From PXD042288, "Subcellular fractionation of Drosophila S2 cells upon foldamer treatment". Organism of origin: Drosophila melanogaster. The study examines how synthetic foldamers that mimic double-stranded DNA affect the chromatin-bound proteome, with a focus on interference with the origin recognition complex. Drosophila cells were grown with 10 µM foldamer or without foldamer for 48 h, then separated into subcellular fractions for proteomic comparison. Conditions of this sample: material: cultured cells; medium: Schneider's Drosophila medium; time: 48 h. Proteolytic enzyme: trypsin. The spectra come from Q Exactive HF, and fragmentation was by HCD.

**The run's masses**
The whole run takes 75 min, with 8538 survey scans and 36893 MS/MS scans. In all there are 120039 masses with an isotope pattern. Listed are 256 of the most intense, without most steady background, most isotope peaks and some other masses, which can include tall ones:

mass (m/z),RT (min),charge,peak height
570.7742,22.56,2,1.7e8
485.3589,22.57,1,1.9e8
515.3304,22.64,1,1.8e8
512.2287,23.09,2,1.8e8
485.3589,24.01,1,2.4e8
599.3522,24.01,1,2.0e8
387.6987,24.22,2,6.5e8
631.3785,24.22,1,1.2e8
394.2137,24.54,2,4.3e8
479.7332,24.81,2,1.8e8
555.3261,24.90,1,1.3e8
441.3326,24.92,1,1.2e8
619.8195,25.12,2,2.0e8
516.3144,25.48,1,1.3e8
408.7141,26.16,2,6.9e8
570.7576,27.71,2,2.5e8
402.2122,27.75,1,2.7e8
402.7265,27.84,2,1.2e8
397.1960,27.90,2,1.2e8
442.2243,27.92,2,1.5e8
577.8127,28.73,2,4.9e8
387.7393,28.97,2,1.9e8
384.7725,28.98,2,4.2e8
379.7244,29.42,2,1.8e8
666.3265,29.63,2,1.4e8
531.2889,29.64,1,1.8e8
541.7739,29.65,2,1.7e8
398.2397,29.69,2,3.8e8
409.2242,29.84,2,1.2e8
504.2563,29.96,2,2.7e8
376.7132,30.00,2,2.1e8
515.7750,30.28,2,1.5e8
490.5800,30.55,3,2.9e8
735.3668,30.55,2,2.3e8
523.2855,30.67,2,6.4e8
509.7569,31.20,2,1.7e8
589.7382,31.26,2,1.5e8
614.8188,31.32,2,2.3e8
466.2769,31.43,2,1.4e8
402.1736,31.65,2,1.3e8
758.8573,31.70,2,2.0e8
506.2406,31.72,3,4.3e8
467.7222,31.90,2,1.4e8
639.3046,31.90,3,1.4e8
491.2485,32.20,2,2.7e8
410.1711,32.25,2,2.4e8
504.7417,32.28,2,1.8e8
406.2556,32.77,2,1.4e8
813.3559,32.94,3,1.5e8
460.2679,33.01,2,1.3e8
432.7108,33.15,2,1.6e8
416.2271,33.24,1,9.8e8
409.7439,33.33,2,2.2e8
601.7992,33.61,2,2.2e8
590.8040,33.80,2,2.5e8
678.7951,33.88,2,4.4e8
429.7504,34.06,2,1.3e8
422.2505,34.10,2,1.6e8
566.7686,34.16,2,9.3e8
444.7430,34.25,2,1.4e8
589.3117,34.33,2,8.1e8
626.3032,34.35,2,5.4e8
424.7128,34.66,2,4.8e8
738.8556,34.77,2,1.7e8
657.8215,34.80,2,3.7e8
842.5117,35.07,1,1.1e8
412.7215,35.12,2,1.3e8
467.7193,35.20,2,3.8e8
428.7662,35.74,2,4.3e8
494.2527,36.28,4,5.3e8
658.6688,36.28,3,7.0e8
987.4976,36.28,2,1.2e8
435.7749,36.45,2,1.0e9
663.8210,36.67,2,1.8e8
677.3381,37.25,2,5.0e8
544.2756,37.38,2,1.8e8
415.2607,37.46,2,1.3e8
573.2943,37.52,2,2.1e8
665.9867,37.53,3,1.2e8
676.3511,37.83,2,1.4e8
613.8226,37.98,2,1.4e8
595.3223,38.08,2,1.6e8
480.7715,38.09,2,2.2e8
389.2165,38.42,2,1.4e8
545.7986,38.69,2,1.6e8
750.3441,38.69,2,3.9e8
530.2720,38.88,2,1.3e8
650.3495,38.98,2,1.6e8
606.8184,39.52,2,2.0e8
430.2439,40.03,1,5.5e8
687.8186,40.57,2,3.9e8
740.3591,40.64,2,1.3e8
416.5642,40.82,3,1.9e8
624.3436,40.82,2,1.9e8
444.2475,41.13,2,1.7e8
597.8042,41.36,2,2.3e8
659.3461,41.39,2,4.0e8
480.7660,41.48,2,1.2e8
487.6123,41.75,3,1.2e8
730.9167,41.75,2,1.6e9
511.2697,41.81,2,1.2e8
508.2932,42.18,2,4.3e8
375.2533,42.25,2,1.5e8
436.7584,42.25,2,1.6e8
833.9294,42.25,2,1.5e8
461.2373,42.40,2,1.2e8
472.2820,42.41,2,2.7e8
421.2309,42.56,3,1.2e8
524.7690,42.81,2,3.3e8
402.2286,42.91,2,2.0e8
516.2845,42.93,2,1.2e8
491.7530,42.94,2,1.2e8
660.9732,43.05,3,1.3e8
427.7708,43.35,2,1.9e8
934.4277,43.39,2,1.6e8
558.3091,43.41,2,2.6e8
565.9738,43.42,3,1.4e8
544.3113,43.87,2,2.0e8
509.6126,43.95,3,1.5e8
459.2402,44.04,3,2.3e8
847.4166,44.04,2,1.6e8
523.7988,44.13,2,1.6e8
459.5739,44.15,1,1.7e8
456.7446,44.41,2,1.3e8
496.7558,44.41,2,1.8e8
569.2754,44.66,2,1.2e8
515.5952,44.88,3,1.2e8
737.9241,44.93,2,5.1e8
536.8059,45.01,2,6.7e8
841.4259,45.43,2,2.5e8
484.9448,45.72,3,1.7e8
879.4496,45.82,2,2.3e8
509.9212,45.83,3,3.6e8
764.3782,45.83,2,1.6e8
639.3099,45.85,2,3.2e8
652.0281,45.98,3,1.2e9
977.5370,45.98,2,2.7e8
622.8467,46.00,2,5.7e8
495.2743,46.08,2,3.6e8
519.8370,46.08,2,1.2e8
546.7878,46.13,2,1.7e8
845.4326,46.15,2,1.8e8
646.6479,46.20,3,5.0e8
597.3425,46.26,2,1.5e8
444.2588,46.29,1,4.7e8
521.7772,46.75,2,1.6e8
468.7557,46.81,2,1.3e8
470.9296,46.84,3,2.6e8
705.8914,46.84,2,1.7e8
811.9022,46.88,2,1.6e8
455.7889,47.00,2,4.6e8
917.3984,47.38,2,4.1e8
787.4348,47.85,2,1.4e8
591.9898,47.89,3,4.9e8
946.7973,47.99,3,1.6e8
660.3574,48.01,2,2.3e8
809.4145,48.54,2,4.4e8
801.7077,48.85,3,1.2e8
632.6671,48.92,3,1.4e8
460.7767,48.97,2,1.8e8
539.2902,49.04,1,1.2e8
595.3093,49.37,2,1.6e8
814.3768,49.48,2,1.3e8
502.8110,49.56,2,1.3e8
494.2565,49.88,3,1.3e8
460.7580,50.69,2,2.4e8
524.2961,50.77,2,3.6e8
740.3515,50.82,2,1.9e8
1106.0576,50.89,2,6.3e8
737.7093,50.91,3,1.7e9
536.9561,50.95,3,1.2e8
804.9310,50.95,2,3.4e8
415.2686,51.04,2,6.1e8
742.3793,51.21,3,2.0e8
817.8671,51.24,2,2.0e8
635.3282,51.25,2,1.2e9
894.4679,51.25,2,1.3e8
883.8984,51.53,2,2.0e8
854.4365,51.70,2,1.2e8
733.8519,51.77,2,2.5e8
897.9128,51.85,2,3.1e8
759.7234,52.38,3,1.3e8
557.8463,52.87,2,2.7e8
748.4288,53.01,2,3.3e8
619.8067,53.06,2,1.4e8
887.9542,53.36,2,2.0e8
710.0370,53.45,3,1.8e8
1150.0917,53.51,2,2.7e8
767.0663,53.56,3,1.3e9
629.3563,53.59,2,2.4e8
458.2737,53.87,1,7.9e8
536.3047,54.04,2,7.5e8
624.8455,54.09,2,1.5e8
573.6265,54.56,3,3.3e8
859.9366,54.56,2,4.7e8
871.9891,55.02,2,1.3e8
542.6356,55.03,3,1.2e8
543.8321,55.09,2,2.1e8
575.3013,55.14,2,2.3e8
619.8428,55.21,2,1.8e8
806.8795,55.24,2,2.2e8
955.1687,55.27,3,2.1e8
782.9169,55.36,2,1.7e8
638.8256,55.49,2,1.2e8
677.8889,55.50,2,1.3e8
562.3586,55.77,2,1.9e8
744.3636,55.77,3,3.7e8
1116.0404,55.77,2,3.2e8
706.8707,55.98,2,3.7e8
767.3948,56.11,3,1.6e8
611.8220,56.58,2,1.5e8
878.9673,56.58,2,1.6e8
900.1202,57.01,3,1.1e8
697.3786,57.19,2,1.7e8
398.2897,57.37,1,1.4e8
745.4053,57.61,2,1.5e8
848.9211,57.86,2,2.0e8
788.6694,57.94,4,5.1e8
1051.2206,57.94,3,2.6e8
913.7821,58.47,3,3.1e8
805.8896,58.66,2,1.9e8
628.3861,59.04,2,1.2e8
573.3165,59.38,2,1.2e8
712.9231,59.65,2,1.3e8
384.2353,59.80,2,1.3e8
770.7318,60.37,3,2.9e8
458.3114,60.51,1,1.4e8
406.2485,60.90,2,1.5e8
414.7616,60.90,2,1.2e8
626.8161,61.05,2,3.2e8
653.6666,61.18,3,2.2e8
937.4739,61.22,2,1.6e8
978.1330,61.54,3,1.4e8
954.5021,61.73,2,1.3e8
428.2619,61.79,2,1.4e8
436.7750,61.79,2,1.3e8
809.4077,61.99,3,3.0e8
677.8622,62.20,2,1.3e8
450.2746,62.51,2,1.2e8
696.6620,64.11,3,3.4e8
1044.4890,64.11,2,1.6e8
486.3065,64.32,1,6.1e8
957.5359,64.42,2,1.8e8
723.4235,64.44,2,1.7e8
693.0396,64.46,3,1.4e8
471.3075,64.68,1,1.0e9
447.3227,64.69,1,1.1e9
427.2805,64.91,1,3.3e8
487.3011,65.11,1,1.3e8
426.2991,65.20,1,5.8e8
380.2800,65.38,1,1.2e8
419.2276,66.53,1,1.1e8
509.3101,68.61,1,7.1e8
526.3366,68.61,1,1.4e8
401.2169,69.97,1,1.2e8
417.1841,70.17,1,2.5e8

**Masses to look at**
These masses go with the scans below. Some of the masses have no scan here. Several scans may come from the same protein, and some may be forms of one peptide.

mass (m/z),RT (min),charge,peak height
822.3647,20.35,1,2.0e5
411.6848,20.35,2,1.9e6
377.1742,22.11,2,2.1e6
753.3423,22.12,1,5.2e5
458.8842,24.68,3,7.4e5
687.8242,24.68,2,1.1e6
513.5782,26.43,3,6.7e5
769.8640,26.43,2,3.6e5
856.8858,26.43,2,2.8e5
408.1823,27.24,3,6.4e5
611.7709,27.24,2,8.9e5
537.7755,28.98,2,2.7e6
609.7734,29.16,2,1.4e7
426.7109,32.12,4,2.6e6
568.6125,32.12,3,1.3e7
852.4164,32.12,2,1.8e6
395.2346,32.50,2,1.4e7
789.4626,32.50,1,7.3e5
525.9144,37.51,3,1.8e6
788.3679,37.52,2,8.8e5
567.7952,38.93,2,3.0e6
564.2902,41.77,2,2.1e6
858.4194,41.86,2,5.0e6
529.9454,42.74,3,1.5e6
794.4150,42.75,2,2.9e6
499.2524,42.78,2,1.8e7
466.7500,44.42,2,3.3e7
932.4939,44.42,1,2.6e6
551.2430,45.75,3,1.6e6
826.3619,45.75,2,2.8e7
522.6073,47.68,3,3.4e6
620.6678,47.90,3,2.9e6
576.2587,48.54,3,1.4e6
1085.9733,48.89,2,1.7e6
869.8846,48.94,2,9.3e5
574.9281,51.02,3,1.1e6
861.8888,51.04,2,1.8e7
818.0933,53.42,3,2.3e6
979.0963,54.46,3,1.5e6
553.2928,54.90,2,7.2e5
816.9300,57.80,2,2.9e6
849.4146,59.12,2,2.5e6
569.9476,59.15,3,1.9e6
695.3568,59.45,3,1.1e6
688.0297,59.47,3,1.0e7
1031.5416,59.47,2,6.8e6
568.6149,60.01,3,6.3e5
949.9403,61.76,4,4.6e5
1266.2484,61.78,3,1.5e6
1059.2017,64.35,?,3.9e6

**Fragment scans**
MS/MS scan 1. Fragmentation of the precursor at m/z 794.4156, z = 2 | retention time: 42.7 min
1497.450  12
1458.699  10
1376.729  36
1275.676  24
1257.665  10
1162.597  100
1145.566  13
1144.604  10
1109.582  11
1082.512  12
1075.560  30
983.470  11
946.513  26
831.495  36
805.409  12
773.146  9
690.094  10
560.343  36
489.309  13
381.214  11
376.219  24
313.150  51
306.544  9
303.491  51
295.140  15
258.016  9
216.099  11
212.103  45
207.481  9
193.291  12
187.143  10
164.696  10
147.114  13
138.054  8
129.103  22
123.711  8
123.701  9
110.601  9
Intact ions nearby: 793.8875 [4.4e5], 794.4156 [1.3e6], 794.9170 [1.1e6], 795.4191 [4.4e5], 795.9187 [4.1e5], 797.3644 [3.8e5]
Best match: PNTLSEDGTIALTQK 0.99
Source protein: Prolyl endopeptidase (Dmel\CG5355, Q9VKW5)
Peak identities:
ion	m/z
y1-H2O	129.10
y1	147.11
b2	212.10
internal-NT	216.10
b3-H2O	295.14
b3	313.15
y3	376.22
y4	489.31
y5	560.34
y8	831.50
y9	946.51
y10	1075.56
b11-NH3	1082.51
y11-H2O	1144.60
y11-NH3	1145.57
y11	1162.60
y12-H2O	1257.67
y12	1275.68
y13	1376.73

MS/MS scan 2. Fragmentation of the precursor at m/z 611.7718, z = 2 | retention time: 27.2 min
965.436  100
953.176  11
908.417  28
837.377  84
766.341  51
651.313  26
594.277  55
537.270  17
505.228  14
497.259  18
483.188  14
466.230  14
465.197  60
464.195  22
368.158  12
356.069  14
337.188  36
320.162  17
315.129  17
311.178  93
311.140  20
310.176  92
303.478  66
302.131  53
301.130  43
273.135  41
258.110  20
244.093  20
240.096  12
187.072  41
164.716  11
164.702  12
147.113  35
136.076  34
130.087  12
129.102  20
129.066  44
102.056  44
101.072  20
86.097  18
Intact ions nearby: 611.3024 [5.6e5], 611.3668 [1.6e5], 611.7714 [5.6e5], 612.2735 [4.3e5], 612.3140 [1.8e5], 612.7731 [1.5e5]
Best match: AGEGAADNAEW(kyn)K 0.90
Source protein: FI06040p (CG11844-RB, B5RIY3)
Peak identities:
ion	m/z
a2	101.07
immonium E	102.06
b2	129.07
y1-H2O	129.10
y1-NH3	130.09
y1	147.11
internal-GE	187.07
b3-H2O	240.10
internal-GEG	244.09
b3	258.11
b4	315.13
y2-NH3	320.16
y2	337.19
b5-H2O	368.16
y3	466.23
y4	537.27
y5	651.31
y6	766.34
y7	837.38
y8	908.42
y9	965.44

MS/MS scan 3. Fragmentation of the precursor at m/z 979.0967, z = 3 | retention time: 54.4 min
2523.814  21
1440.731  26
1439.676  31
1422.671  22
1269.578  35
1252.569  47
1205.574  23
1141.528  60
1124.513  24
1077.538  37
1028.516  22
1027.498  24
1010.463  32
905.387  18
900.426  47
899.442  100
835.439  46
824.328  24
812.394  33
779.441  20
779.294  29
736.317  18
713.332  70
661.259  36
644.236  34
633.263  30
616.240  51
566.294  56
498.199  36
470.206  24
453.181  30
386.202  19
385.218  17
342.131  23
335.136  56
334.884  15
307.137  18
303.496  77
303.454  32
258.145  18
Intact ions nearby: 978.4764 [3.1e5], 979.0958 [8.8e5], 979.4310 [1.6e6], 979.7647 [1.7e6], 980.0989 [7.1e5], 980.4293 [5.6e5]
Best match: YGNYYYYFM(ox)NTGLQNQSVM(ox)YQQK 0.99
Source protein: Prolyl endopeptidase (Dmel\CG5355, Q9VKW5)
Peak identities:
ion	m/z
y2-NH3	258.15
a3	307.14
b3	335.14
y3-H2O	385.22
y3-NH3	386.20
a4	470.21
b4	498.20
y4	566.29
a5	633.26
b5-NH3	644.24
b5	661.26
y5	713.33
y6	812.39
b6	824.33
y7	899.44
y8-NH3	1010.46
y8	1027.50
y9-CH4SO	1077.54
y9-NH3	1124.51
y9	1141.53
y10-NH3	1252.57
y10	1269.58
y12-NH3	1422.67
y12	1439.68

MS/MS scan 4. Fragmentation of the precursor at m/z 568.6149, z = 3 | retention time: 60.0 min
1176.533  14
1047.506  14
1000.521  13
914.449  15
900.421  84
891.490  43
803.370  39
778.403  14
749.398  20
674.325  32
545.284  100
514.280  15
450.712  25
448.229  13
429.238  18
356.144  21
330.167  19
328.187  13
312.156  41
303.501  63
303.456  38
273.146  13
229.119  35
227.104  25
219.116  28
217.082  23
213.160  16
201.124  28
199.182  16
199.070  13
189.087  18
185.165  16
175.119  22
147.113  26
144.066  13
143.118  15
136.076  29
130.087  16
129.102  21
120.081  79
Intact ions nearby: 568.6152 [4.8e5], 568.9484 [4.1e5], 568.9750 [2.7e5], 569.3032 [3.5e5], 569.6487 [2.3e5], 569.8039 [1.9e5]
Best match: DTLVVEFPEEPSWR 0.99
Source protein: Prolyl endopeptidase (Dmel\CG5355, Q9VKW5)
Peak identities:
ion	m/z
immonium F	120.08
y1	175.12
internal-LV-CO	185.17
a2	189.09
b2-H2O	199.07
internal-VE-CO	201.12
internal-LV	213.16
b2	217.08
internal-PE	227.10
internal-VE	229.12
y4^2	273.15
b3-H2O	312.16
internal-VVE	328.19
b3	330.17
internal-PEE	356.14
b4	429.24
y3	448.23
y7^2	450.71
y4	545.28
y5	674.33
y6	803.37
y7	900.42
y9	1176.53

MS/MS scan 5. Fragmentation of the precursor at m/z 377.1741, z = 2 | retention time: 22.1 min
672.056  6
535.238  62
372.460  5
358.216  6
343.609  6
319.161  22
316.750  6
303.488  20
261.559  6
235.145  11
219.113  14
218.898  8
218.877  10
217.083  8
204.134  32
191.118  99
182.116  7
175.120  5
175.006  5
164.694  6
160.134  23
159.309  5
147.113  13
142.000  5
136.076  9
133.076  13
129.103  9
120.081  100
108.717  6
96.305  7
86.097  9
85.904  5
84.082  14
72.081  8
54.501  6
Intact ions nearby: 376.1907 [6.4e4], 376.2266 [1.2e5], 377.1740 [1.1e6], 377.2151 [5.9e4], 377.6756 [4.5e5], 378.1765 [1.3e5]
Best match: AFSEDGK 0.95
Source protein: Prolyl endopeptidase (Dmel\CG5355, Q9VKW5)
Peak identities:
ion	m/z
immonium K-NH3	84.08
immonium F	120.08
y1-H2O	129.10
y1	147.11
a2	191.12
y2	204.13
internal-SE	217.08
b2	219.11
y3	319.16
y5	535.24

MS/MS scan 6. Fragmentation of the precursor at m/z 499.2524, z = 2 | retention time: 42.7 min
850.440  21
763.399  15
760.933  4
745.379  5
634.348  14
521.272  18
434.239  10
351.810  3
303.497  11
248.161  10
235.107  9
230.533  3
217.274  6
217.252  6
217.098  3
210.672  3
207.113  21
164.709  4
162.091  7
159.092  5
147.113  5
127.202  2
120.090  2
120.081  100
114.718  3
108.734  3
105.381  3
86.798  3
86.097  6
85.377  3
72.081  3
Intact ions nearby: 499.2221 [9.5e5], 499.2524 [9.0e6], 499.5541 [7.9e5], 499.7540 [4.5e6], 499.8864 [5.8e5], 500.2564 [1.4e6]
Best match: FSEISWTK 0.99
Source protein: Prolyl endopeptidase (Dmel\CG5355, Q9VKW5)
Peak identities:
ion	m/z
immonium L/I	86.10
immonium F	120.08
y1	147.11
immonium W	159.09
a2	207.11
b2-H2O	217.10
b2	235.11
y2	248.16
y3	434.24
y4	521.27
y5	634.35
y6	763.40
y7	850.44

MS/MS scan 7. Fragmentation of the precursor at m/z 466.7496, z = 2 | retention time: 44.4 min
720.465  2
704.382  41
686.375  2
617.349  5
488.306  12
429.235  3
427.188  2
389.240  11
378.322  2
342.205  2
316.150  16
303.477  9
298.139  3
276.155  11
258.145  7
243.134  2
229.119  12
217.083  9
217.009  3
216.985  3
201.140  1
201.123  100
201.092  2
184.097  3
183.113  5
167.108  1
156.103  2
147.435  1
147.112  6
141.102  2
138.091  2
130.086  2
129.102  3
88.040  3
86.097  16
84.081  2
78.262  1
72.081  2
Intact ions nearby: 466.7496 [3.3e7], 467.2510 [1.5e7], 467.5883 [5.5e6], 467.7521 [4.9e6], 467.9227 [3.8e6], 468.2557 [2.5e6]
Best match: DLSEVLEK 0.99
Source protein: Prolyl endopeptidase (Dmel\CG5355, Q9VKW5)
Peak identities:
ion	m/z
immonium V	72.08
immonium K-NH3	84.08
immonium L/I	86.10
a1	88.04
y1-H2O	129.10
y1-NH3	130.09
y1	147.11
a2	201.12
internal-SE	217.08
b2	229.12
internal-LE	243.13
y2-H2O	258.15
y2	276.16
b3-H2O	298.14
b3	316.15
y3	389.24
internal-LSEV	429.24
y4	488.31
y5	617.35
y6-H2O	686.38
y6	704.38

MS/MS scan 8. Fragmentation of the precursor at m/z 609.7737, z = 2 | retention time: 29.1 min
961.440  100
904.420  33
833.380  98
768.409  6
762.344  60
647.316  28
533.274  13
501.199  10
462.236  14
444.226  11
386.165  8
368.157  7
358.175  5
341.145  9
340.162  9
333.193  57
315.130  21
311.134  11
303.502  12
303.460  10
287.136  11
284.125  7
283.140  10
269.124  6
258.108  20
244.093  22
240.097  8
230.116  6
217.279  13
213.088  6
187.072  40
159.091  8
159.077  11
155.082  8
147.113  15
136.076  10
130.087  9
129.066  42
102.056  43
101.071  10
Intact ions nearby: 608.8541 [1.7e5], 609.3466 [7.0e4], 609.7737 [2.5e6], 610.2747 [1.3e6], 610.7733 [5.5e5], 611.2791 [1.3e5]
Relative to scan 2, the neutral mass is about 4.00 Da lighter. The peaks in common include scan 2's b2, b3, b4 and y1. Shifted by that mass: scan 2's y2 to 333.19, y3 to 462.24, y4 to 533.27, y5 to 647.32, y6 to 762.34.
Best match: AGEGAADNAEWK 0.99
Source protein: FI06040p (CG11844-RB, B5RIY3)
Peak identities:
ion	m/z
a2	101.07
immonium E	102.06
b2	129.07
y1-NH3	130.09
y1	147.11
internal-GE-CO	159.08
immonium W	159.09
internal-GE	187.07
a3	230.12
b3-H2O	240.10
internal-GEG	244.09
b3	258.11
a4	287.14
b4	315.13
y2	333.19
a5	358.18
b5-H2O	368.16
b5	386.17
y3-H2O	444.23
y3	462.24
y4	533.27
y5	647.32
y6	762.34
y7	833.38
y8	904.42
y9	961.44

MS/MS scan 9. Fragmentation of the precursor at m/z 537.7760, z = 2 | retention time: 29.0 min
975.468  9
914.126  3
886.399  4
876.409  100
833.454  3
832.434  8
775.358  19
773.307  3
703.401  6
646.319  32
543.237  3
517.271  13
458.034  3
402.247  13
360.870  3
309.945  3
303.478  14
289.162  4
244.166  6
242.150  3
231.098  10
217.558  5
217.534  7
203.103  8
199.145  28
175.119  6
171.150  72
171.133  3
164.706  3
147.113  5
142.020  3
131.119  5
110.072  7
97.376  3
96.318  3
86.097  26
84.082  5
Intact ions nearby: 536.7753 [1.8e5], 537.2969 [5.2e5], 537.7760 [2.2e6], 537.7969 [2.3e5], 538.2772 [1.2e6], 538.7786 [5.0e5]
Best match: VVTEEDINR 0.99
Source protein: LD24839p (Dmel\CG15141, Q9VJE3)
Peak identities:
ion	m/z
immonium L/I	86.10
a2	171.15
y1	175.12
b2	199.15
internal-TE-CO	203.10
internal-TE	231.10
y2	289.16
y3	402.25
y4	517.27
y5	646.32
y6	775.36
y7	876.41
y8	975.47

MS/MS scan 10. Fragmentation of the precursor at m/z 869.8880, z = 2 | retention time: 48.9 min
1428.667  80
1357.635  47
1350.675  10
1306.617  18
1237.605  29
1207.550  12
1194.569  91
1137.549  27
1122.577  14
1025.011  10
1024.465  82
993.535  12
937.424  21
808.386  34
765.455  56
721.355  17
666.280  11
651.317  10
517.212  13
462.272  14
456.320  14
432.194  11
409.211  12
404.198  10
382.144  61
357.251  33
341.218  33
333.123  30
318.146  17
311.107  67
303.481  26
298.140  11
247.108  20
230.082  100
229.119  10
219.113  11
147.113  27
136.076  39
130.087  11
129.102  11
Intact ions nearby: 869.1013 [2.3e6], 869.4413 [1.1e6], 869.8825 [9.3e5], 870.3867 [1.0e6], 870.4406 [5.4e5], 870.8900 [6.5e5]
Best match: YM(ox)AYGLSESGSDW(ox)IK 0.75
Source protein: Prolyl endopeptidase (Dmel\CG5355, Q9VKW5), if the peptide is right
Peak identities:
ion	m/z
y1-H2O	129.10
y1-NH3	130.09
immonium Y	136.08
y1	147.11
b2-CH4SO	247.11
b2	311.11
b3-CH4SO	318.15
b3	382.14
y3	462.27
b6-CH4SO	651.32
y6	721.36
y7	808.39
y8	937.42
y9	1024.47
y10	1137.55
y11	1194.57
y12	1357.64
y13	1428.67

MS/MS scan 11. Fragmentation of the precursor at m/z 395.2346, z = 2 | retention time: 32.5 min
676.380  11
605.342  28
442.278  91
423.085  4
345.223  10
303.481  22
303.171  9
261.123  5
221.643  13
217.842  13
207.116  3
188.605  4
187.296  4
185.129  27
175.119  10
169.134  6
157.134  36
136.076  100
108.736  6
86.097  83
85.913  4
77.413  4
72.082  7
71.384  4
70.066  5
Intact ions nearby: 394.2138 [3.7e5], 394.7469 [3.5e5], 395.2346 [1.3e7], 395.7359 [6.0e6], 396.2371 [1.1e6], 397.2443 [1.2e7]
Best match: LAYPVAR 0.99
Source protein: Prolyl endopeptidase (Dmel\CG5355, Q9VKW5)
Peak identities:
ion	m/z
immonium P	70.07
immonium V	72.08
immonium L/I	86.10
immonium Y	136.08
a2	157.13
y1	175.12
b2	185.13
y4^2	221.64
internal-YP	261.12
y5^2	303.17
y3	345.22
y4	442.28
y5	605.34
y6	676.38

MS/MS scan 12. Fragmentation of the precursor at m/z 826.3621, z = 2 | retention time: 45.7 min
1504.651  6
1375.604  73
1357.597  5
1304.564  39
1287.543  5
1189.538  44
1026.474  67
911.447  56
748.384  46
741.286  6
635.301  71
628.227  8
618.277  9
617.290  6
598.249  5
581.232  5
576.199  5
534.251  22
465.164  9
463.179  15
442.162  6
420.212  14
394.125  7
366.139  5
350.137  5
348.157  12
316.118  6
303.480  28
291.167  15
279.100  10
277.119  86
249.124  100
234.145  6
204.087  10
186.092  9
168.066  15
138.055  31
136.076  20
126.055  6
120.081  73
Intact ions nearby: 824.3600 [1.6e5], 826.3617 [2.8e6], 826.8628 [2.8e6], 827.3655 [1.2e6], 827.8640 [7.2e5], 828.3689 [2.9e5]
Best match: FEADYDYITNEGSK 0.99
Source protein: Prolyl endopeptidase (Dmel\CG5355, Q9VKW5)
Peak identities:
ion	m/z
immonium F	120.08
immonium Y	136.08
y2	234.15
a2	249.12
b2	277.12
internal-DY	279.10
y3	291.17
b3	348.16
internal-ADY	350.14
internal-DYD	394.13
y4	420.21
internal-YDY	442.16
b4	463.18
internal-ADYD	465.16
y5	534.25
y6-H2O	617.29
y6-NH3	618.28
y6	635.30
y7	748.38
y8	911.45
y9	1026.47
y10	1189.54
y11-NH3	1287.54
y11	1304.56
y12-H2O	1357.60
y12	1375.60
y13	1504.65

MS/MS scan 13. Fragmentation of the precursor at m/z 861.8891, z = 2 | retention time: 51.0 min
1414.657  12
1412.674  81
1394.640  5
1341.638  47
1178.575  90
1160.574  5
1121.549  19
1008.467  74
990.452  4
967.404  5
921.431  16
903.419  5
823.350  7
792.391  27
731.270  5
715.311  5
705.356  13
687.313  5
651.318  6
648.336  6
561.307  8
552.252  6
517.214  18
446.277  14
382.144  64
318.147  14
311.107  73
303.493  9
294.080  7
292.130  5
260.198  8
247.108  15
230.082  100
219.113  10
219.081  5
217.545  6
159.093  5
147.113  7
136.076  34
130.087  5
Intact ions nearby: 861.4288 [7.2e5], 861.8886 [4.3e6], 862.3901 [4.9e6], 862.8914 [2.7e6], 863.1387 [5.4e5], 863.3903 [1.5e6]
Best match: YM(ox)AYGLSESGSDWIK 0.99
Source protein: Prolyl endopeptidase (Dmel\CG5355, Q9VKW5)
Peak identities:
ion	m/z
y1-NH3	130.09
immonium Y	136.08
y1	147.11
immonium W	159.09
internal-M(ox)A	219.08
b2-CH4SO	247.11
y2	260.20
internal-AYG	292.13
b2	311.11
b3-CH4SO	318.15
b3	382.14
y3	446.28
y4	561.31
y5	648.34
b6-CH4SO	651.32
y6	705.36
b6	715.31
y7	792.39
y8-H2O	903.42
y8	921.43
y9-H2O	990.45
y9	1008.47
y10	1121.55
y11	1178.58
y12	1341.64
y13	1412.67

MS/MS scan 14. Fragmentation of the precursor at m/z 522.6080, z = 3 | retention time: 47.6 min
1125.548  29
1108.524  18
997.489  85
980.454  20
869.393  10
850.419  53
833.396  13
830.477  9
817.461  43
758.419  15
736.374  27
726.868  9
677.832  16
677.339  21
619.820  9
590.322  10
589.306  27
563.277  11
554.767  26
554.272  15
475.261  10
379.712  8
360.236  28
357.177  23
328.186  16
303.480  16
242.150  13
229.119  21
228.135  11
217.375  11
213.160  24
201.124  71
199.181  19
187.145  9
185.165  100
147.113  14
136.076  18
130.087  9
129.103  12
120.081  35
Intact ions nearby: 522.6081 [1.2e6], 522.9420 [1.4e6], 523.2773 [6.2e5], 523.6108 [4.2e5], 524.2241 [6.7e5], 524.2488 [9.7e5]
Best match: IVDIQFNFNDGRK 0.99
Source protein: FI06040p (CG11844-RB, B5RIY3)
Peak identities:
ion	m/z
immonium F	120.08
y1-H2O	129.10
y1-NH3	130.09
y1	147.11
a2	185.17
internal-DI-CO	201.12
b2	213.16
internal-DI	229.12
internal-IQ	242.15
b3	328.19
internal-DIQ	357.18
y3	360.24
y4	475.26
y9-H2O^2	554.27
y9-NH3^2	554.77
y9^2	563.28
y5	589.31
y10^2	619.82
y11^2	677.34
y12^2	726.87
y6	736.37
y7-NH3	833.40
y7	850.42
y8-NH3	980.45
y8	997.49
y9-NH3	1108.52
y9	1125.55

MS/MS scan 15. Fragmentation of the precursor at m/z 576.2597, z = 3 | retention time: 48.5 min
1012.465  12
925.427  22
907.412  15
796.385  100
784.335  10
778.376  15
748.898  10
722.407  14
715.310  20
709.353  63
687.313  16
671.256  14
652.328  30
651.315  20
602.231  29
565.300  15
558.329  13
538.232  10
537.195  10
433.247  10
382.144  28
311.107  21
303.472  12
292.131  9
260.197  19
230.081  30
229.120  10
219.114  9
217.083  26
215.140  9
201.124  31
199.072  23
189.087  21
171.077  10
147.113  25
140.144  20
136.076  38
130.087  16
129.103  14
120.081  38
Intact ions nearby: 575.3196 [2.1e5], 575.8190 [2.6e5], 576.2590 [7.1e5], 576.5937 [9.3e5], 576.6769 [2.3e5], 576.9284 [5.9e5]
Relative to scan 13, this peptide measures about 3.99 Da heavier. Recurring here: that scan's b2, b3, b6, y1 and y2. Shifted by that mass: that scan's y4 to 565.30, y5 to 652.33, y6 to 709.35, y7 to 796.39, y8 to 925.43.
Best match: YM(ox)AYGLSESGSDW(kyn)IK 0.90
Source protein: Prolyl endopeptidase (Dmel\CG5355, Q9VKW5)
Peak identities:
ion	m/z
y1-H2O	129.10
y1-NH3	130.09
immonium Y	136.08
y1	147.11
internal-SE-CO	189.09
internal-SE-H2O	199.07
internal-LS	201.12
internal-SE	217.08
y2	260.20
internal-AYG	292.13
b2	311.11
b3	382.14
y3-NH3	433.25
b5-CH4SO	538.23
y4	565.30
b5	602.23
b6-CH4SO	651.32
y5	652.33
y6	709.35
b6	715.31
y7-H2O	778.38
b7-H2O	784.34
y7	796.39
y8-H2O	907.41
y8	925.43
y9	1012.47

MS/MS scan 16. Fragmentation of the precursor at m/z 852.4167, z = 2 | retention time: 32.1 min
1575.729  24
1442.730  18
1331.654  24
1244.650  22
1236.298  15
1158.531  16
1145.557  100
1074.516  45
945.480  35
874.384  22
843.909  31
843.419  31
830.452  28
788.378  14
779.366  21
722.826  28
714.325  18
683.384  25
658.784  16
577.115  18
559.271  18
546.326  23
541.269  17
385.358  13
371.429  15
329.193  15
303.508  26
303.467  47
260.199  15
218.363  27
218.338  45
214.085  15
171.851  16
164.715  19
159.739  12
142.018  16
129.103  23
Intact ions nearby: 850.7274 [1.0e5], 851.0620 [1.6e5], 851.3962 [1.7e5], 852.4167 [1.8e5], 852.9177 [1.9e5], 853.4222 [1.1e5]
Best match: KDESVAEDFHGTQIK 0.99
Source protein: Prolyl endopeptidase (Dmel\CG5355, Q9VKW5)
Peak identities:
ion	m/z
y1-H2O	129.10
y2	260.20
b5-H2O	541.27
y5	546.33
b5	559.27
b12^2	658.78
y6	683.38
b13^2	722.83
b14^2	779.37
y14^2	788.38
y7	830.45
parent-H2O^2	843.42
parent-NH3^2	843.91
b8	874.38
y8	945.48
y9	1074.52
y10	1145.56
y11	1244.65
y12	1331.65
y14	1575.73

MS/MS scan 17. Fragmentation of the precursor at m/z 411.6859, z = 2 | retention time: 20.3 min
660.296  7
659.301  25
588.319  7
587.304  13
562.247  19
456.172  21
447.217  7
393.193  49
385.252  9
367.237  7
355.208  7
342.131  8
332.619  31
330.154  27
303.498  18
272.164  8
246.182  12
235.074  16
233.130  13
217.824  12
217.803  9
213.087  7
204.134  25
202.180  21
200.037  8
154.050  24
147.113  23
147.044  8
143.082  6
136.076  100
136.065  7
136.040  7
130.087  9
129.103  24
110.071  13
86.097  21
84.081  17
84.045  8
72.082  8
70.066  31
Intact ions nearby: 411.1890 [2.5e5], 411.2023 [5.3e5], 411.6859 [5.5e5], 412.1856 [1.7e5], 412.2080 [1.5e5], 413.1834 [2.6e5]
Best match: YPDQDGK 0.99
Source protein: Prolyl endopeptidase (Dmel\CG5355, Q9VKW5)
Peak identities:
ion	m/z
immonium P	70.07
immonium Q-NH3	84.05
immonium K-NH3	84.08
y1-H2O	129.10
y1-NH3	130.09
immonium Y	136.08
y1	147.11
y2	204.13
internal-PD	213.09
a2	233.13
y6^2	330.15
y4	447.22
internal-PDQD	456.17
y5	562.25
y6	659.30

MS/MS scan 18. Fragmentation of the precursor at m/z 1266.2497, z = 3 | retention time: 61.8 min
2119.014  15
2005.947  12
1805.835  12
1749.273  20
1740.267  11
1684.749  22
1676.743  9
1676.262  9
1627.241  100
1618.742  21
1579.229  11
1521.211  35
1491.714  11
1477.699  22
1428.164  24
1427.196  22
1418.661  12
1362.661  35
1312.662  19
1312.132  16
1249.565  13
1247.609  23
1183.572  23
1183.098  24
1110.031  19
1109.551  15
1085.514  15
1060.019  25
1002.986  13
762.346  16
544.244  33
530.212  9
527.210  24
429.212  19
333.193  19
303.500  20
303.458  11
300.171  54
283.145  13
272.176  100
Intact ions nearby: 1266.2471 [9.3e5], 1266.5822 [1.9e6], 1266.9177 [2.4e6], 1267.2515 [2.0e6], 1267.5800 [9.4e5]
Best match: WLEDPDSTETEEFVNAQNSISRPFLENGEEWK 0.99
Source protein: Prolyl endopeptidase (Dmel\CG5355, Q9VKW5)
Peak identities:
ion	m/z
a2	272.18
b2	300.17
y2	333.19
b3	429.21
internal-PDSTE	530.21
b4	544.24
y6	762.35
y17^2	1002.99
y18^2	1060.02
y19^2	1109.55
y20^2	1183.10
y21^2	1247.61
y22^2	1312.13
y23^2	1362.66
y24-NH3^2	1418.66
y24^2	1427.20
y25^2	1477.70
y12	1491.71
y26^2	1521.21
y28-NH3^2	1618.74
y28^2	1627.24
y29-NH3^2	1676.26
y29^2	1684.75
y30-H2O^2	1740.27
y30^2	1749.27
y31^2	1805.84
y18	2119.01

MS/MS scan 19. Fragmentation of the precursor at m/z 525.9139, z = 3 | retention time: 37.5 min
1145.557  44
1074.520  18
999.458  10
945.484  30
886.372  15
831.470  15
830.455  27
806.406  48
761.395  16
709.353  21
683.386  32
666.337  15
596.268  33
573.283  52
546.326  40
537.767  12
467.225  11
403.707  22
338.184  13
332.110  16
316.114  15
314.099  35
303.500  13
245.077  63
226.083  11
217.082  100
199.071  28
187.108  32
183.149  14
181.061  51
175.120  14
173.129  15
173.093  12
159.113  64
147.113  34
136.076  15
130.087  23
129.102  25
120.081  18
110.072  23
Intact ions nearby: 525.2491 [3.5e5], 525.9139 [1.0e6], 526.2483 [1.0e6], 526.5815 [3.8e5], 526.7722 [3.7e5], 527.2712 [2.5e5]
Relative to scan 16, the neutral mass is about 128.10 Da lighter. Shared peaks include that scan's y5, y6, y7, y8, y9 and y10.
Best match: DESVAEDFHGTQIK 0.99
Source protein: Prolyl endopeptidase (Dmel\CG5355, Q9VKW5)
Peak identities:
ion	m/z
immonium H	110.07
immonium F	120.08
y1-H2O	129.10
y1-NH3	130.09
y1	147.11
internal-SV-CO	159.11
internal-SV	187.11
a2	217.08
b2	245.08
b3-H2O	314.10
internal-AED	316.11
b3	332.11
y9^2	537.77
y5	546.33
y10^2	573.28
y12^2	666.34
y6	683.39
y7	830.46
y8	945.48
y9	1074.52
y10	1145.56

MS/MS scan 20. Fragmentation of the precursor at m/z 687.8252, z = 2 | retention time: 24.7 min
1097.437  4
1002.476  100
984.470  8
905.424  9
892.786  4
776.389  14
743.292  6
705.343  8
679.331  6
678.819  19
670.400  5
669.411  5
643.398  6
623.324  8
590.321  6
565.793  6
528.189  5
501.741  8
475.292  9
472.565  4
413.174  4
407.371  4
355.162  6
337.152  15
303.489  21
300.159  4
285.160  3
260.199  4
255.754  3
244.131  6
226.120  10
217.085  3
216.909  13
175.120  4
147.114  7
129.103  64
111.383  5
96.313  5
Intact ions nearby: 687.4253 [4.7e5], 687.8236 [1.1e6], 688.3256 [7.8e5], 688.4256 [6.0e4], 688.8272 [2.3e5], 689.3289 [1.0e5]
Best match: EDKPEADDSQLK 0.99
Source protein: LD24839p (Dmel\CG15141, Q9VJE3)
Peak identities:
ion	m/z
y1-H2O	129.10
y1	147.11
a2	217.09
internal-DK	244.13
y2	260.20
b3-H2O	355.16
y4	475.29
y9^2	501.74
y10^2	565.79
y5	590.32
parent-H2O^2	678.82
y6	705.34
y7	776.39
y8	905.42
y9-H2O	984.47
y9	1002.48
b10-H2O	1097.44

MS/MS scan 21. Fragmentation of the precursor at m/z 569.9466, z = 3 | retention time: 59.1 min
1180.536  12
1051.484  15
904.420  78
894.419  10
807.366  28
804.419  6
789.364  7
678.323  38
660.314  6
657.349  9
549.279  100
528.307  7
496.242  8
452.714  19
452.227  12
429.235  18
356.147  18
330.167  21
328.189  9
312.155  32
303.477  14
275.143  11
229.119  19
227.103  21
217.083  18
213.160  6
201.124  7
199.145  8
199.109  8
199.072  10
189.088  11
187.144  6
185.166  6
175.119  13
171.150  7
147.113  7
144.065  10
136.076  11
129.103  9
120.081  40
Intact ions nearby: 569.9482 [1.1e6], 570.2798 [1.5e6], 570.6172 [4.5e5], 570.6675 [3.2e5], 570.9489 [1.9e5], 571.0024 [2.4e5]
Against scan 4, the neutral mass is about 4.00 Da heavier. The peaks in common include that scan's b2, b3, b4 and y1. Moved by the same mass, divided by the ion's charge: scan 4's y3 to 452.23, y4 to 549.28, y4^2 to 275.14, y5 to 678.32, y6 to 807.37.
Best match: DTLVVEFPEEPSW(kyn)R 0.90
Source protein: Prolyl endopeptidase (Dmel\CG5355, Q9VKW5)
Peak identities:
ion	m/z
immonium F	120.08
internal-VV-CO	171.15
y1	175.12
internal-LV-CO	185.17
a2	189.09
b2-H2O	199.07
internal-PE-CO	199.11
internal-VV	199.15
internal-VE-CO	201.12
internal-LV	213.16
b2	217.08
internal-PE	227.10
internal-VE	229.12
y4^2	275.14
b3-H2O	312.16
internal-VVE	328.19
b3	330.17
internal-PEE	356.15
b4	429.24
y3	452.23
y7^2	452.71
b5	528.31
y4	549.28
b6	657.35
y5-H2O	660.31
y5	678.32
y6-H2O	789.36
b7	804.42
y6	807.37
y7	904.42
y8	1051.48
y9	1180.54

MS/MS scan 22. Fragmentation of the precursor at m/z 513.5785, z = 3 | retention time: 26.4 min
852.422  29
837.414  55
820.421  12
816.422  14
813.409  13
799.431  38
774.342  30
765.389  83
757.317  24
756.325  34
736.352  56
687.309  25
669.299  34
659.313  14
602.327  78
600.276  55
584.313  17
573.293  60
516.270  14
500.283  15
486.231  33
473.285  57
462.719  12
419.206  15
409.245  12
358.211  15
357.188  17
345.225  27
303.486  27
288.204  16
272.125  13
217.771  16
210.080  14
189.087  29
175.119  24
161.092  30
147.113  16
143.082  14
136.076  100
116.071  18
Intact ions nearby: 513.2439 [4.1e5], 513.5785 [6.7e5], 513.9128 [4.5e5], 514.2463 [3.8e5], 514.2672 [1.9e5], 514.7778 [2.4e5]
Best match: RAEENSSYEQGIR 0.99
Source protein: LD24839p (Dmel\CG15141, Q9VJE3)
Peak identities:
ion	m/z
immonium Y	136.08
y1	175.12
y2	288.20
y3	345.23
b3	357.19
y4	473.29
b4	486.23
y5-H2O	584.31
b5	600.28
y5	602.33
a6	659.31
b6-H2O	669.30
b6	687.31
b7-H2O	756.33
b7-NH3	757.32
y6	765.39
b7	774.34
y7	852.42

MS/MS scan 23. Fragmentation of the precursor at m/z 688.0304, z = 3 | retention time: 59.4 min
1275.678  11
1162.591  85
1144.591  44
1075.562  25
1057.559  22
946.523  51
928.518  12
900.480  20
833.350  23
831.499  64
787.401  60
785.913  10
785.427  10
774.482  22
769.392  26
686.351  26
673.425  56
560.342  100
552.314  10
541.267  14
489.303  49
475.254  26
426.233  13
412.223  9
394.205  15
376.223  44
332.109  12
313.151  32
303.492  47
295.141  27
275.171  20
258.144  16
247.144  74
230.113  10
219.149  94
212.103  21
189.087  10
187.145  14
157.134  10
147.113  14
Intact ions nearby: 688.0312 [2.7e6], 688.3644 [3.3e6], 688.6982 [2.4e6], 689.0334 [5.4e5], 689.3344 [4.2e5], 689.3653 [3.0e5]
Relative to scan 1, this peptide measures about 474.25 Da heavier. The peaks in common include that scan's y3, y4, y5, y8, y9, y10, y11 and y12. Moved by the same mass: scan 1's b2 to 686.35 (b6 here), b3 to 787.40 (b7 here).
Best match: VFLDPNTLSEDGTIALTQK 0.99
Source protein: Prolyl endopeptidase (Dmel\CG5355, Q9VKW5)
Peak identities:
ion	m/z
y1	147.11
internal-PN	212.10
a2	219.15
internal-TQ	230.11
b2	247.14
y2-NH3	258.14
y2	275.17
internal-PNT-H2O	295.14
internal-PNT	313.15
internal-SED	332.11
y3	376.22
internal-PNTL	426.23
b4	475.25
y4	489.30
y5	560.34
y6	673.43
b6	686.35
b7-H2O	769.39
y7	774.48
y15-NH3^2	785.91
b7	787.40
y8	831.50
b8	900.48
y9-H2O	928.52
y9	946.52
y10-H2O	1057.56
y10	1075.56
y11-H2O	1144.59
y11	1162.59
y12	1275.68

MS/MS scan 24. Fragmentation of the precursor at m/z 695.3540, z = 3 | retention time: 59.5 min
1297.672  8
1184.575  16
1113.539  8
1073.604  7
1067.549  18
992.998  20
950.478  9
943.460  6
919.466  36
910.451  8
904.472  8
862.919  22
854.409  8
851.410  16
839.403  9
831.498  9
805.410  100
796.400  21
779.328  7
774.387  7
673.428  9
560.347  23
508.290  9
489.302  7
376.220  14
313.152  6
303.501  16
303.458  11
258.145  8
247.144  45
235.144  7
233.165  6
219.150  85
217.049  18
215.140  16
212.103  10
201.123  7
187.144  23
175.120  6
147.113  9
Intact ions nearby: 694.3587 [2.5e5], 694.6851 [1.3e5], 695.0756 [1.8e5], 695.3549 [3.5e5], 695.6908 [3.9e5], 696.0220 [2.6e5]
Compared with scan 23, the neutral mass is about 21.97 Da heavier. The peaks in common include that scan's b2, y1, y3, y4, y5, y6 and y8. Moved by the same mass: scan 23's y11 to 1184.58, y12 to 1297.67.
Best match: VFLDPNTLSEDGTIALTQK + a sodium ion in place of a proton (+21.982 Da) (site open) 0.90
Source protein: Prolyl endopeptidase (Dmel\CG5355, Q9VKW5)
Peak identities:
ion	m/z
y1	147.11
internal-TL-CO	187.14
internal-LS	201.12
internal-PN	212.10
internal-TL	215.14
a2	219.15
b2	247.14
y2-NH3	258.15
internal-PNT	313.15
y3	376.22
y4	489.30
y5	560.35
y6	673.43
y15-H2O^2	796.40
y15^2	805.41
y8	831.50
y16-NH3^2	854.41
y16^2	862.92
y17-H2O^2	910.45
y17^2	919.47
y18^2	993.00
y11	1184.58
y12	1297.67

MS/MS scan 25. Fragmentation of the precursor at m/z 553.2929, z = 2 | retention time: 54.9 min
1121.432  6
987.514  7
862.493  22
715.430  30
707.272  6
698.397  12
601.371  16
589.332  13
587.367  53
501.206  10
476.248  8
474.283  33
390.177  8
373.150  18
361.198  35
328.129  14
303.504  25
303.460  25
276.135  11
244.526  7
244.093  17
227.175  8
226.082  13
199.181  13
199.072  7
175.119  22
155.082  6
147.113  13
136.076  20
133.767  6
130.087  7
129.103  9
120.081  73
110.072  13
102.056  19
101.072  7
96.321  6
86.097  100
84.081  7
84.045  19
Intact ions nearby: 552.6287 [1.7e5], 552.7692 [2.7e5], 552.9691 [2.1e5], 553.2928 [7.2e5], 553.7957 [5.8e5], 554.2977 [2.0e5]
Best match: ENFQLLWR 0.99
Source protein: GH16847p (Tbc1d8-9, Q9VP46)
Peak identities:
ion	m/z
immonium E-H2O	84.05
immonium L/I	86.10
immonium Q	101.07
a1	102.06
immonium F	120.08
y1	175.12
internal-LL-CO	199.18
b2-H2O	226.08
internal-LL	227.18
b2	244.09
internal-FQ	276.14
y2	361.20
b3-H2O	373.15
internal-NFQ	390.18
y3	474.28
b4-H2O	501.21
y4	587.37
y5-NH3	698.40
y5	715.43
y6	862.49

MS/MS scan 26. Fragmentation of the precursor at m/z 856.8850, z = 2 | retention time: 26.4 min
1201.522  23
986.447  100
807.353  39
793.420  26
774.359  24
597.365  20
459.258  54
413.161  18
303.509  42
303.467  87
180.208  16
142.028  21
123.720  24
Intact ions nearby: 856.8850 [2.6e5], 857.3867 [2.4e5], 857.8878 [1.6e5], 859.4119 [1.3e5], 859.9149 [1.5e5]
Best match: VPEGESQPDEGEPSQK 0.90
Source protein: LD24839p (Dmel\CG15141, Q9VJE3)
Peak identities:
ion	m/z
y4	459.26
y7	774.36
y15^2	807.35
y9	986.45

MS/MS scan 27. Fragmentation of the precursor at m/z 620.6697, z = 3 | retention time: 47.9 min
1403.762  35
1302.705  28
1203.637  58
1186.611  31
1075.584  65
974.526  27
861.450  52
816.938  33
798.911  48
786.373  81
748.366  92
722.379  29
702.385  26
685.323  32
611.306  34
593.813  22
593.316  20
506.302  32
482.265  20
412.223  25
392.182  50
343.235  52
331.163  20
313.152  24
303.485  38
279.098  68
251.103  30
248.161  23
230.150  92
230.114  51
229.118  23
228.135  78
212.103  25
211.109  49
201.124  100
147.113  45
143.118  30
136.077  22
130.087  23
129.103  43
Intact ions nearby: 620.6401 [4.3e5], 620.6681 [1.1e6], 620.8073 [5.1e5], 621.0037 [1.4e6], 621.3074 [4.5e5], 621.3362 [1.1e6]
Best match: VQTQTVQTLIHEAYTK 0.99
Source protein: GH16847p (Tbc1d8-9, Q9VP46)
Peak identities:
ion	m/z
y1-H2O	129.10
y1-NH3	130.09
immonium Y	136.08
y1	147.11
internal-TV	201.12
b2-NH3	211.11
internal-QT-H2O	212.10
b2	228.14
internal-QT	230.11
y2-H2O	230.15
y2	248.16
internal-TQT-H2O	313.15
internal-TQT	331.16
y4	482.27
y10-H2O^2	593.32
y10-NH3^2	593.81
y5	611.31
y12^2	702.39
y6	748.37
y14^2	816.94
y7	861.45
y8	974.53
y9	1075.58
y10-NH3	1186.61
y10	1203.64
y11	1302.71
y12	1403.76

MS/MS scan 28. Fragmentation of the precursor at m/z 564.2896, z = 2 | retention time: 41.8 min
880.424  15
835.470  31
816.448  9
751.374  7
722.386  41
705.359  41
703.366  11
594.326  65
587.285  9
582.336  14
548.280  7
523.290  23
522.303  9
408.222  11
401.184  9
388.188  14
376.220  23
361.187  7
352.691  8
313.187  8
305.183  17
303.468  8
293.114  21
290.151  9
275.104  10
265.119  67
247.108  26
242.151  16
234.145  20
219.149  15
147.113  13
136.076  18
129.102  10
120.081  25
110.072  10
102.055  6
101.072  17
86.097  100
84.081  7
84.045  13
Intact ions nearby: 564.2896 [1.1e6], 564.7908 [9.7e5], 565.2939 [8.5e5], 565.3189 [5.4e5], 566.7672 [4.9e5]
Best match: EYLQAFAASK 0.99
Source protein: LD24839p (Dmel\CG15141, Q9VJE3)
Peak identities:
ion	m/z
immonium E-H2O	84.05
immonium K-NH3	84.08
immonium L/I	86.10
immonium Q	101.07
a1	102.06
immonium F	120.08
y1-H2O	129.10
immonium Y	136.08
y1	147.11
y2	234.15
internal-LQ	242.15
a2	265.12
b2-H2O	275.10
internal-AFA	290.15
b2	293.11
y3	305.18
internal-LQA	313.19
y7-H2O^2	352.69
internal-AFAA	361.19
y4	376.22
b3-H2O	388.19
y5	523.29
b5-H2O	587.29
y6	594.33
y7-NH3	705.36
y7	722.39
y8	835.47

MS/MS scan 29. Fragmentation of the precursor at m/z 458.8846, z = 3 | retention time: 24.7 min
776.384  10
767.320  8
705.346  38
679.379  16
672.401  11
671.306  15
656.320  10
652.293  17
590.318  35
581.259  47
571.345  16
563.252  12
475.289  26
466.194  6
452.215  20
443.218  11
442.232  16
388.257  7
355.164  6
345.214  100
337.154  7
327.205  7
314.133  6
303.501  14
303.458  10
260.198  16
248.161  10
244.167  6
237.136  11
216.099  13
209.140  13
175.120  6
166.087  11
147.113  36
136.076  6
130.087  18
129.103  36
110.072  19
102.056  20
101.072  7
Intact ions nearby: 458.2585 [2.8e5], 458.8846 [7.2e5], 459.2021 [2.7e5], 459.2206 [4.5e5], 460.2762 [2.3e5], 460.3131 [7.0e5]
The same neutral mass as scan 20, in a different charge state and at about the same time. The peaks in common include that scan's y1, y2, y4, y5, y6 and y7.
Best match: EDKPEADDSQLK 0.99
Source protein: LD24839p (Dmel\CG15141, Q9VJE3)
Peak identities:
ion	m/z
immonium Q	101.07
a1	102.06
y1-H2O	129.10
y1-NH3	130.09
y1	147.11
internal-SQ	216.10
y2	260.20
b3-H2O	355.16
y3	388.26
b4-H2O	452.22
y4	475.29
b5-H2O	581.26
y5	590.32
b6-H2O	652.29
y6	705.35
b7-H2O	767.32
y7	776.38

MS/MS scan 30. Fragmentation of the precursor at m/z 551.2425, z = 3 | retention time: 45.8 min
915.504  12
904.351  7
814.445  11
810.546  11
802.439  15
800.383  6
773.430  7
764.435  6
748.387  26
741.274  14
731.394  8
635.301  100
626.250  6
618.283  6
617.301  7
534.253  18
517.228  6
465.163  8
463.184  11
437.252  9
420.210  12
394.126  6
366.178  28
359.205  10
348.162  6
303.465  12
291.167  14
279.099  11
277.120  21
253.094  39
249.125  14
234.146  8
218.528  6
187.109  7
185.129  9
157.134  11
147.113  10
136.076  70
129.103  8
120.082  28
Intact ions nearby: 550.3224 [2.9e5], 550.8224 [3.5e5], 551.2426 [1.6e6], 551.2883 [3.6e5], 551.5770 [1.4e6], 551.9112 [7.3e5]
The same neutral mass as scan 12, at another charge and at about the same time. Shared peaks include scan 12's b2, b4, y2, y3, y4, y5, y6 and y7.
Best match: FEADYDYITNEGSK 0.99
Source protein: Prolyl endopeptidase (Dmel\CG5355, Q9VKW5)
Peak identities:
ion	m/z
immonium F	120.08
y1-H2O	129.10
immonium Y	136.08
y1	147.11
y2	234.15
a2	249.13
b2	277.12
internal-DY	279.10
y3	291.17
internal-DYD	394.13
y4	420.21
b4	463.18
internal-ADYD	465.16
y5-NH3	517.23
y5	534.25
b5	626.25
y6	635.30
b6	741.27
y7	748.39

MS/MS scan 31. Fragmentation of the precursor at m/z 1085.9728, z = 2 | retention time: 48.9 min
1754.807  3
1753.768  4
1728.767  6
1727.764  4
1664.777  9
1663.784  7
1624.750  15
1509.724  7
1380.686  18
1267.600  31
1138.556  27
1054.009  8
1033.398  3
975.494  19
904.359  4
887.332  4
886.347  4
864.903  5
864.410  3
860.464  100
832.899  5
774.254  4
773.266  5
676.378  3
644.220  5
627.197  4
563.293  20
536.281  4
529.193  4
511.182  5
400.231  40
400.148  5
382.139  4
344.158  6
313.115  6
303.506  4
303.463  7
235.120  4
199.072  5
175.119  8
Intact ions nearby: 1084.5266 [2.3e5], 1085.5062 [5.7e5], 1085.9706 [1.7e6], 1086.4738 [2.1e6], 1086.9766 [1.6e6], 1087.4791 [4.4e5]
Best match: ESNSEDELEYDPSLYPQR 0.99
Source protein: FI06040p (CG11844-RB, B5RIY3)
Peak identities:
ion	m/z
y1	175.12
b2-H2O	199.07
b3-H2O	313.12
b4-H2O	400.15
y3	400.23
b5-H2O	529.19
y4	563.29
b6-H2O	644.22
y5	676.38
b7-H2O	773.27
y7	860.46
b8-H2O	886.35
b8-NH3	887.33
b8	904.36
y8	975.49
b9	1033.40
y9	1138.56
y10	1267.60
y11	1380.69
y12	1509.72
y13	1624.75

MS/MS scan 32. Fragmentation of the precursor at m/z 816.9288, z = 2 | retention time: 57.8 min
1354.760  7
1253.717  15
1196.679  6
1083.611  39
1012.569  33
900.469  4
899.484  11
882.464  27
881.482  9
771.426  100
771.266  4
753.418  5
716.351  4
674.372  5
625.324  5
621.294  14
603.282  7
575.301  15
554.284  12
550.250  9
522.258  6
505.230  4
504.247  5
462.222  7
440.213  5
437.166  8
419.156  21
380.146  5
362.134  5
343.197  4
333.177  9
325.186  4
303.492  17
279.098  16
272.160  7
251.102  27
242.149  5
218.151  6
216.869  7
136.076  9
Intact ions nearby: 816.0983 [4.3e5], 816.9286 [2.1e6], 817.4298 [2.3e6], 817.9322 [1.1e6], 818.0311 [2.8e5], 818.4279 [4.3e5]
Best match: DYTGLALQPVLEDAK 0.99
Source protein: LD24839p (Dmel\CG15141, Q9VJE3)
Peak identities:
ion	m/z
immonium Y	136.08
y2	218.15
internal-LQ	242.15
a2	251.10
internal-TGL	272.16
b2	279.10
internal-QPV	325.19
y3	333.18
internal-TGLA	343.20
b3-H2O	362.13
b3	380.15
b4-H2O	419.16
b4	437.17
y4	462.22
a5	522.26
b5	550.25
internal-PVLED	554.28
y5	575.30
b6-H2O	603.28
b6	621.29
internal-PVLEDA	625.32
y6	674.37
b7-H2O	716.35
y7-H2O	753.42
y7	771.43
y8-H2O	881.48
y8-NH3	882.46
y8	899.48
y9	1012.57
y10	1083.61
y11	1196.68
y12	1253.72
y13	1354.76

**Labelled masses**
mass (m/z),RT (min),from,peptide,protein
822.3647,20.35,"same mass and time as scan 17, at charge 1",YPDQDGK,Prolyl endopeptidase (Q9VKW5)
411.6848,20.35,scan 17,YPDQDGK,Prolyl endopeptidase (Q9VKW5)
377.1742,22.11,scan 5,AFSEDGK,Prolyl endopeptidase (Q9VKW5)
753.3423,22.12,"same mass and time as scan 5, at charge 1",AFSEDGK,Prolyl endopeptidase (Q9VKW5)
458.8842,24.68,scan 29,EDKPEADDSQLK,LD24839p (Q9VJE3)
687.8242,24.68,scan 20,EDKPEADDSQLK,LD24839p (Q9VJE3)
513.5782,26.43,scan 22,RAEENSSYEQGIR,LD24839p (Q9VJE3)
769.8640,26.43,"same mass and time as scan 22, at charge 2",RAEENSSYEQGIR,LD24839p (Q9VJE3)
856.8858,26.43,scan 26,VPEGESQPDEGEPSQK,LD24839p (Q9VJE3)
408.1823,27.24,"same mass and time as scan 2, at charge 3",AGEGAADNAEW(kyn)K,FI06040p (B5RIY3)
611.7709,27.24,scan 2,AGEGAADNAEW(kyn)K,FI06040p (B5RIY3)
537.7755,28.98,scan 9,VVTEEDINR,LD24839p (Q9VJE3)
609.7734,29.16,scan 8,AGEGAADNAEWK,FI06040p (B5RIY3)
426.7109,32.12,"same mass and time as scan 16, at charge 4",KDESVAEDFHGTQIK,Prolyl endopeptidase (Q9VKW5)
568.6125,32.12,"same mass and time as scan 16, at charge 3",KDESVAEDFHGTQIK,Prolyl endopeptidase (Q9VKW5)
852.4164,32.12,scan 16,KDESVAEDFHGTQIK,Prolyl endopeptidase (Q9VKW5)
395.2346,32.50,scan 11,LAYPVAR,Prolyl endopeptidase (Q9VKW5)
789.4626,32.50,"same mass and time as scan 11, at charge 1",LAYPVAR,Prolyl endopeptidase (Q9VKW5)
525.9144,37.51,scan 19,DESVAEDFHGTQIK,Prolyl endopeptidase (Q9VKW5)
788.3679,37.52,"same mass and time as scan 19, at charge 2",DESVAEDFHGTQIK,Prolyl endopeptidase (Q9VKW5)
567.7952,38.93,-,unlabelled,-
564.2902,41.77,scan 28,EYLQAFAASK,LD24839p (Q9VJE3)
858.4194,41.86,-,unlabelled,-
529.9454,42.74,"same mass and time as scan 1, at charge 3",PNTLSEDGTIALTQK,Prolyl endopeptidase (Q9VKW5)
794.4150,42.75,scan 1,PNTLSEDGTIALTQK,Prolyl endopeptidase (Q9VKW5)
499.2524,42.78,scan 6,FSEISWTK,Prolyl endopeptidase (Q9VKW5)
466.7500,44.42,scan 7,DLSEVLEK,Prolyl endopeptidase (Q9VKW5)
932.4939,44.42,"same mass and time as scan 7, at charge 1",DLSEVLEK,Prolyl endopeptidase (Q9VKW5)
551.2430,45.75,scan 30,FEADYDYITNEGSK,Prolyl endopeptidase (Q9VKW5)
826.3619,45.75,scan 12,FEADYDYITNEGSK,Prolyl endopeptidase (Q9VKW5)
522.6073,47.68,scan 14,IVDIQFNFNDGRK,FI06040p (B5RIY3)
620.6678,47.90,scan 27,VQTQTVQTLIHEAYTK,Tbc1d8-9
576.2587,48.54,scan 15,YM(ox)AYGLSESGSDW(kyn)IK,Prolyl endopeptidase (Q9VKW5)
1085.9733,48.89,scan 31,ESNSEDELEYDPSLYPQR,FI06040p (B5RIY3)
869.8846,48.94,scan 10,YM(ox)AYGLSESGSDW(ox)IK (uncertain),"Prolyl endopeptidase (Q9VKW5), if the peptide is right"
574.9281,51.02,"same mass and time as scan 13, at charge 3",YM(ox)AYGLSESGSDWIK,Prolyl endopeptidase (Q9VKW5)
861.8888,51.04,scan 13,YM(ox)AYGLSESGSDWIK,Prolyl endopeptidase (Q9VKW5)
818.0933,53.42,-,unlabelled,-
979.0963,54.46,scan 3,YGNYYYYFM(ox)NTGLQNQSVM(ox)YQQK,Prolyl endopeptidase (Q9VKW5)
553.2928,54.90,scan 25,ENFQLLWR,Tbc1d8-9
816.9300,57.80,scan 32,DYTGLALQPVLEDAK,LD24839p (Q9VJE3)
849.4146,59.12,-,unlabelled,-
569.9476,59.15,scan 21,DTLVVEFPEEPSW(kyn)R,Prolyl endopeptidase (Q9VKW5)
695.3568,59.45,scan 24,VFLDPNTLSEDGTIALTQK + a sodium ion in place of a proton (+21.982 Da) (site open),Prolyl endopeptidase (Q9VKW5)
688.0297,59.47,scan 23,VFLDPNTLSEDGTIALTQK,Prolyl endopeptidase (Q9VKW5)
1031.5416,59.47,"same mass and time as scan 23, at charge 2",VFLDPNTLSEDGTIALTQK,Prolyl endopeptidase (Q9VKW5)
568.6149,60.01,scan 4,DTLVVEFPEEPSWR,Prolyl endopeptidase (Q9VKW5)
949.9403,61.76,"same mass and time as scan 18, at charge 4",WLEDPDSTETEEFVNAQNSISRPFLENGEEWK,Prolyl endopeptidase (Q9VKW5)
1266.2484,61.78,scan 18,WLEDPDSTETEEFVNAQNSISRPFLENGEEWK,Prolyl endopeptidase (Q9VKW5)
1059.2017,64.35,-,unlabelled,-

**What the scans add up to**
- Scans 1, 3, 4, 5, 6, 7, 11, 12, 13, 15, 16, 17, 18, 19, 21, 23, 24 and 30: 14 peptides of Prolyl endopeptidase (Dmel\CG5355, Q9VKW5). These scans cover residues 48-69, 74-105, 126-148, 158-198, 209-216, 219-226, 236-242, 268-281 and 330-343 of its 756 residues. Scan 10 may belong here too.
- Scans 2, 8, 14 and 31: 3 peptides of FI06040p (CG11844-RB, B5RIY3). These scans cover residues 279-290, 300-317 and 324-336 of its 451 residues.
- Scans 9, 20, 22, 26, 28, 29 and 32: 6 peptides of LD24839p (Dmel\CG15141, Q9VJE3). These scans cover residues 208-234, 247-262, 327-339, 365-374 and 376-384 of its 404 residues.
- Scans 25 and 27: 2 peptides of GH16847p (Tbc1d8-9, Q9VP46). These scans cover residues 709-724 and 1136-1143 of its 1291 residues.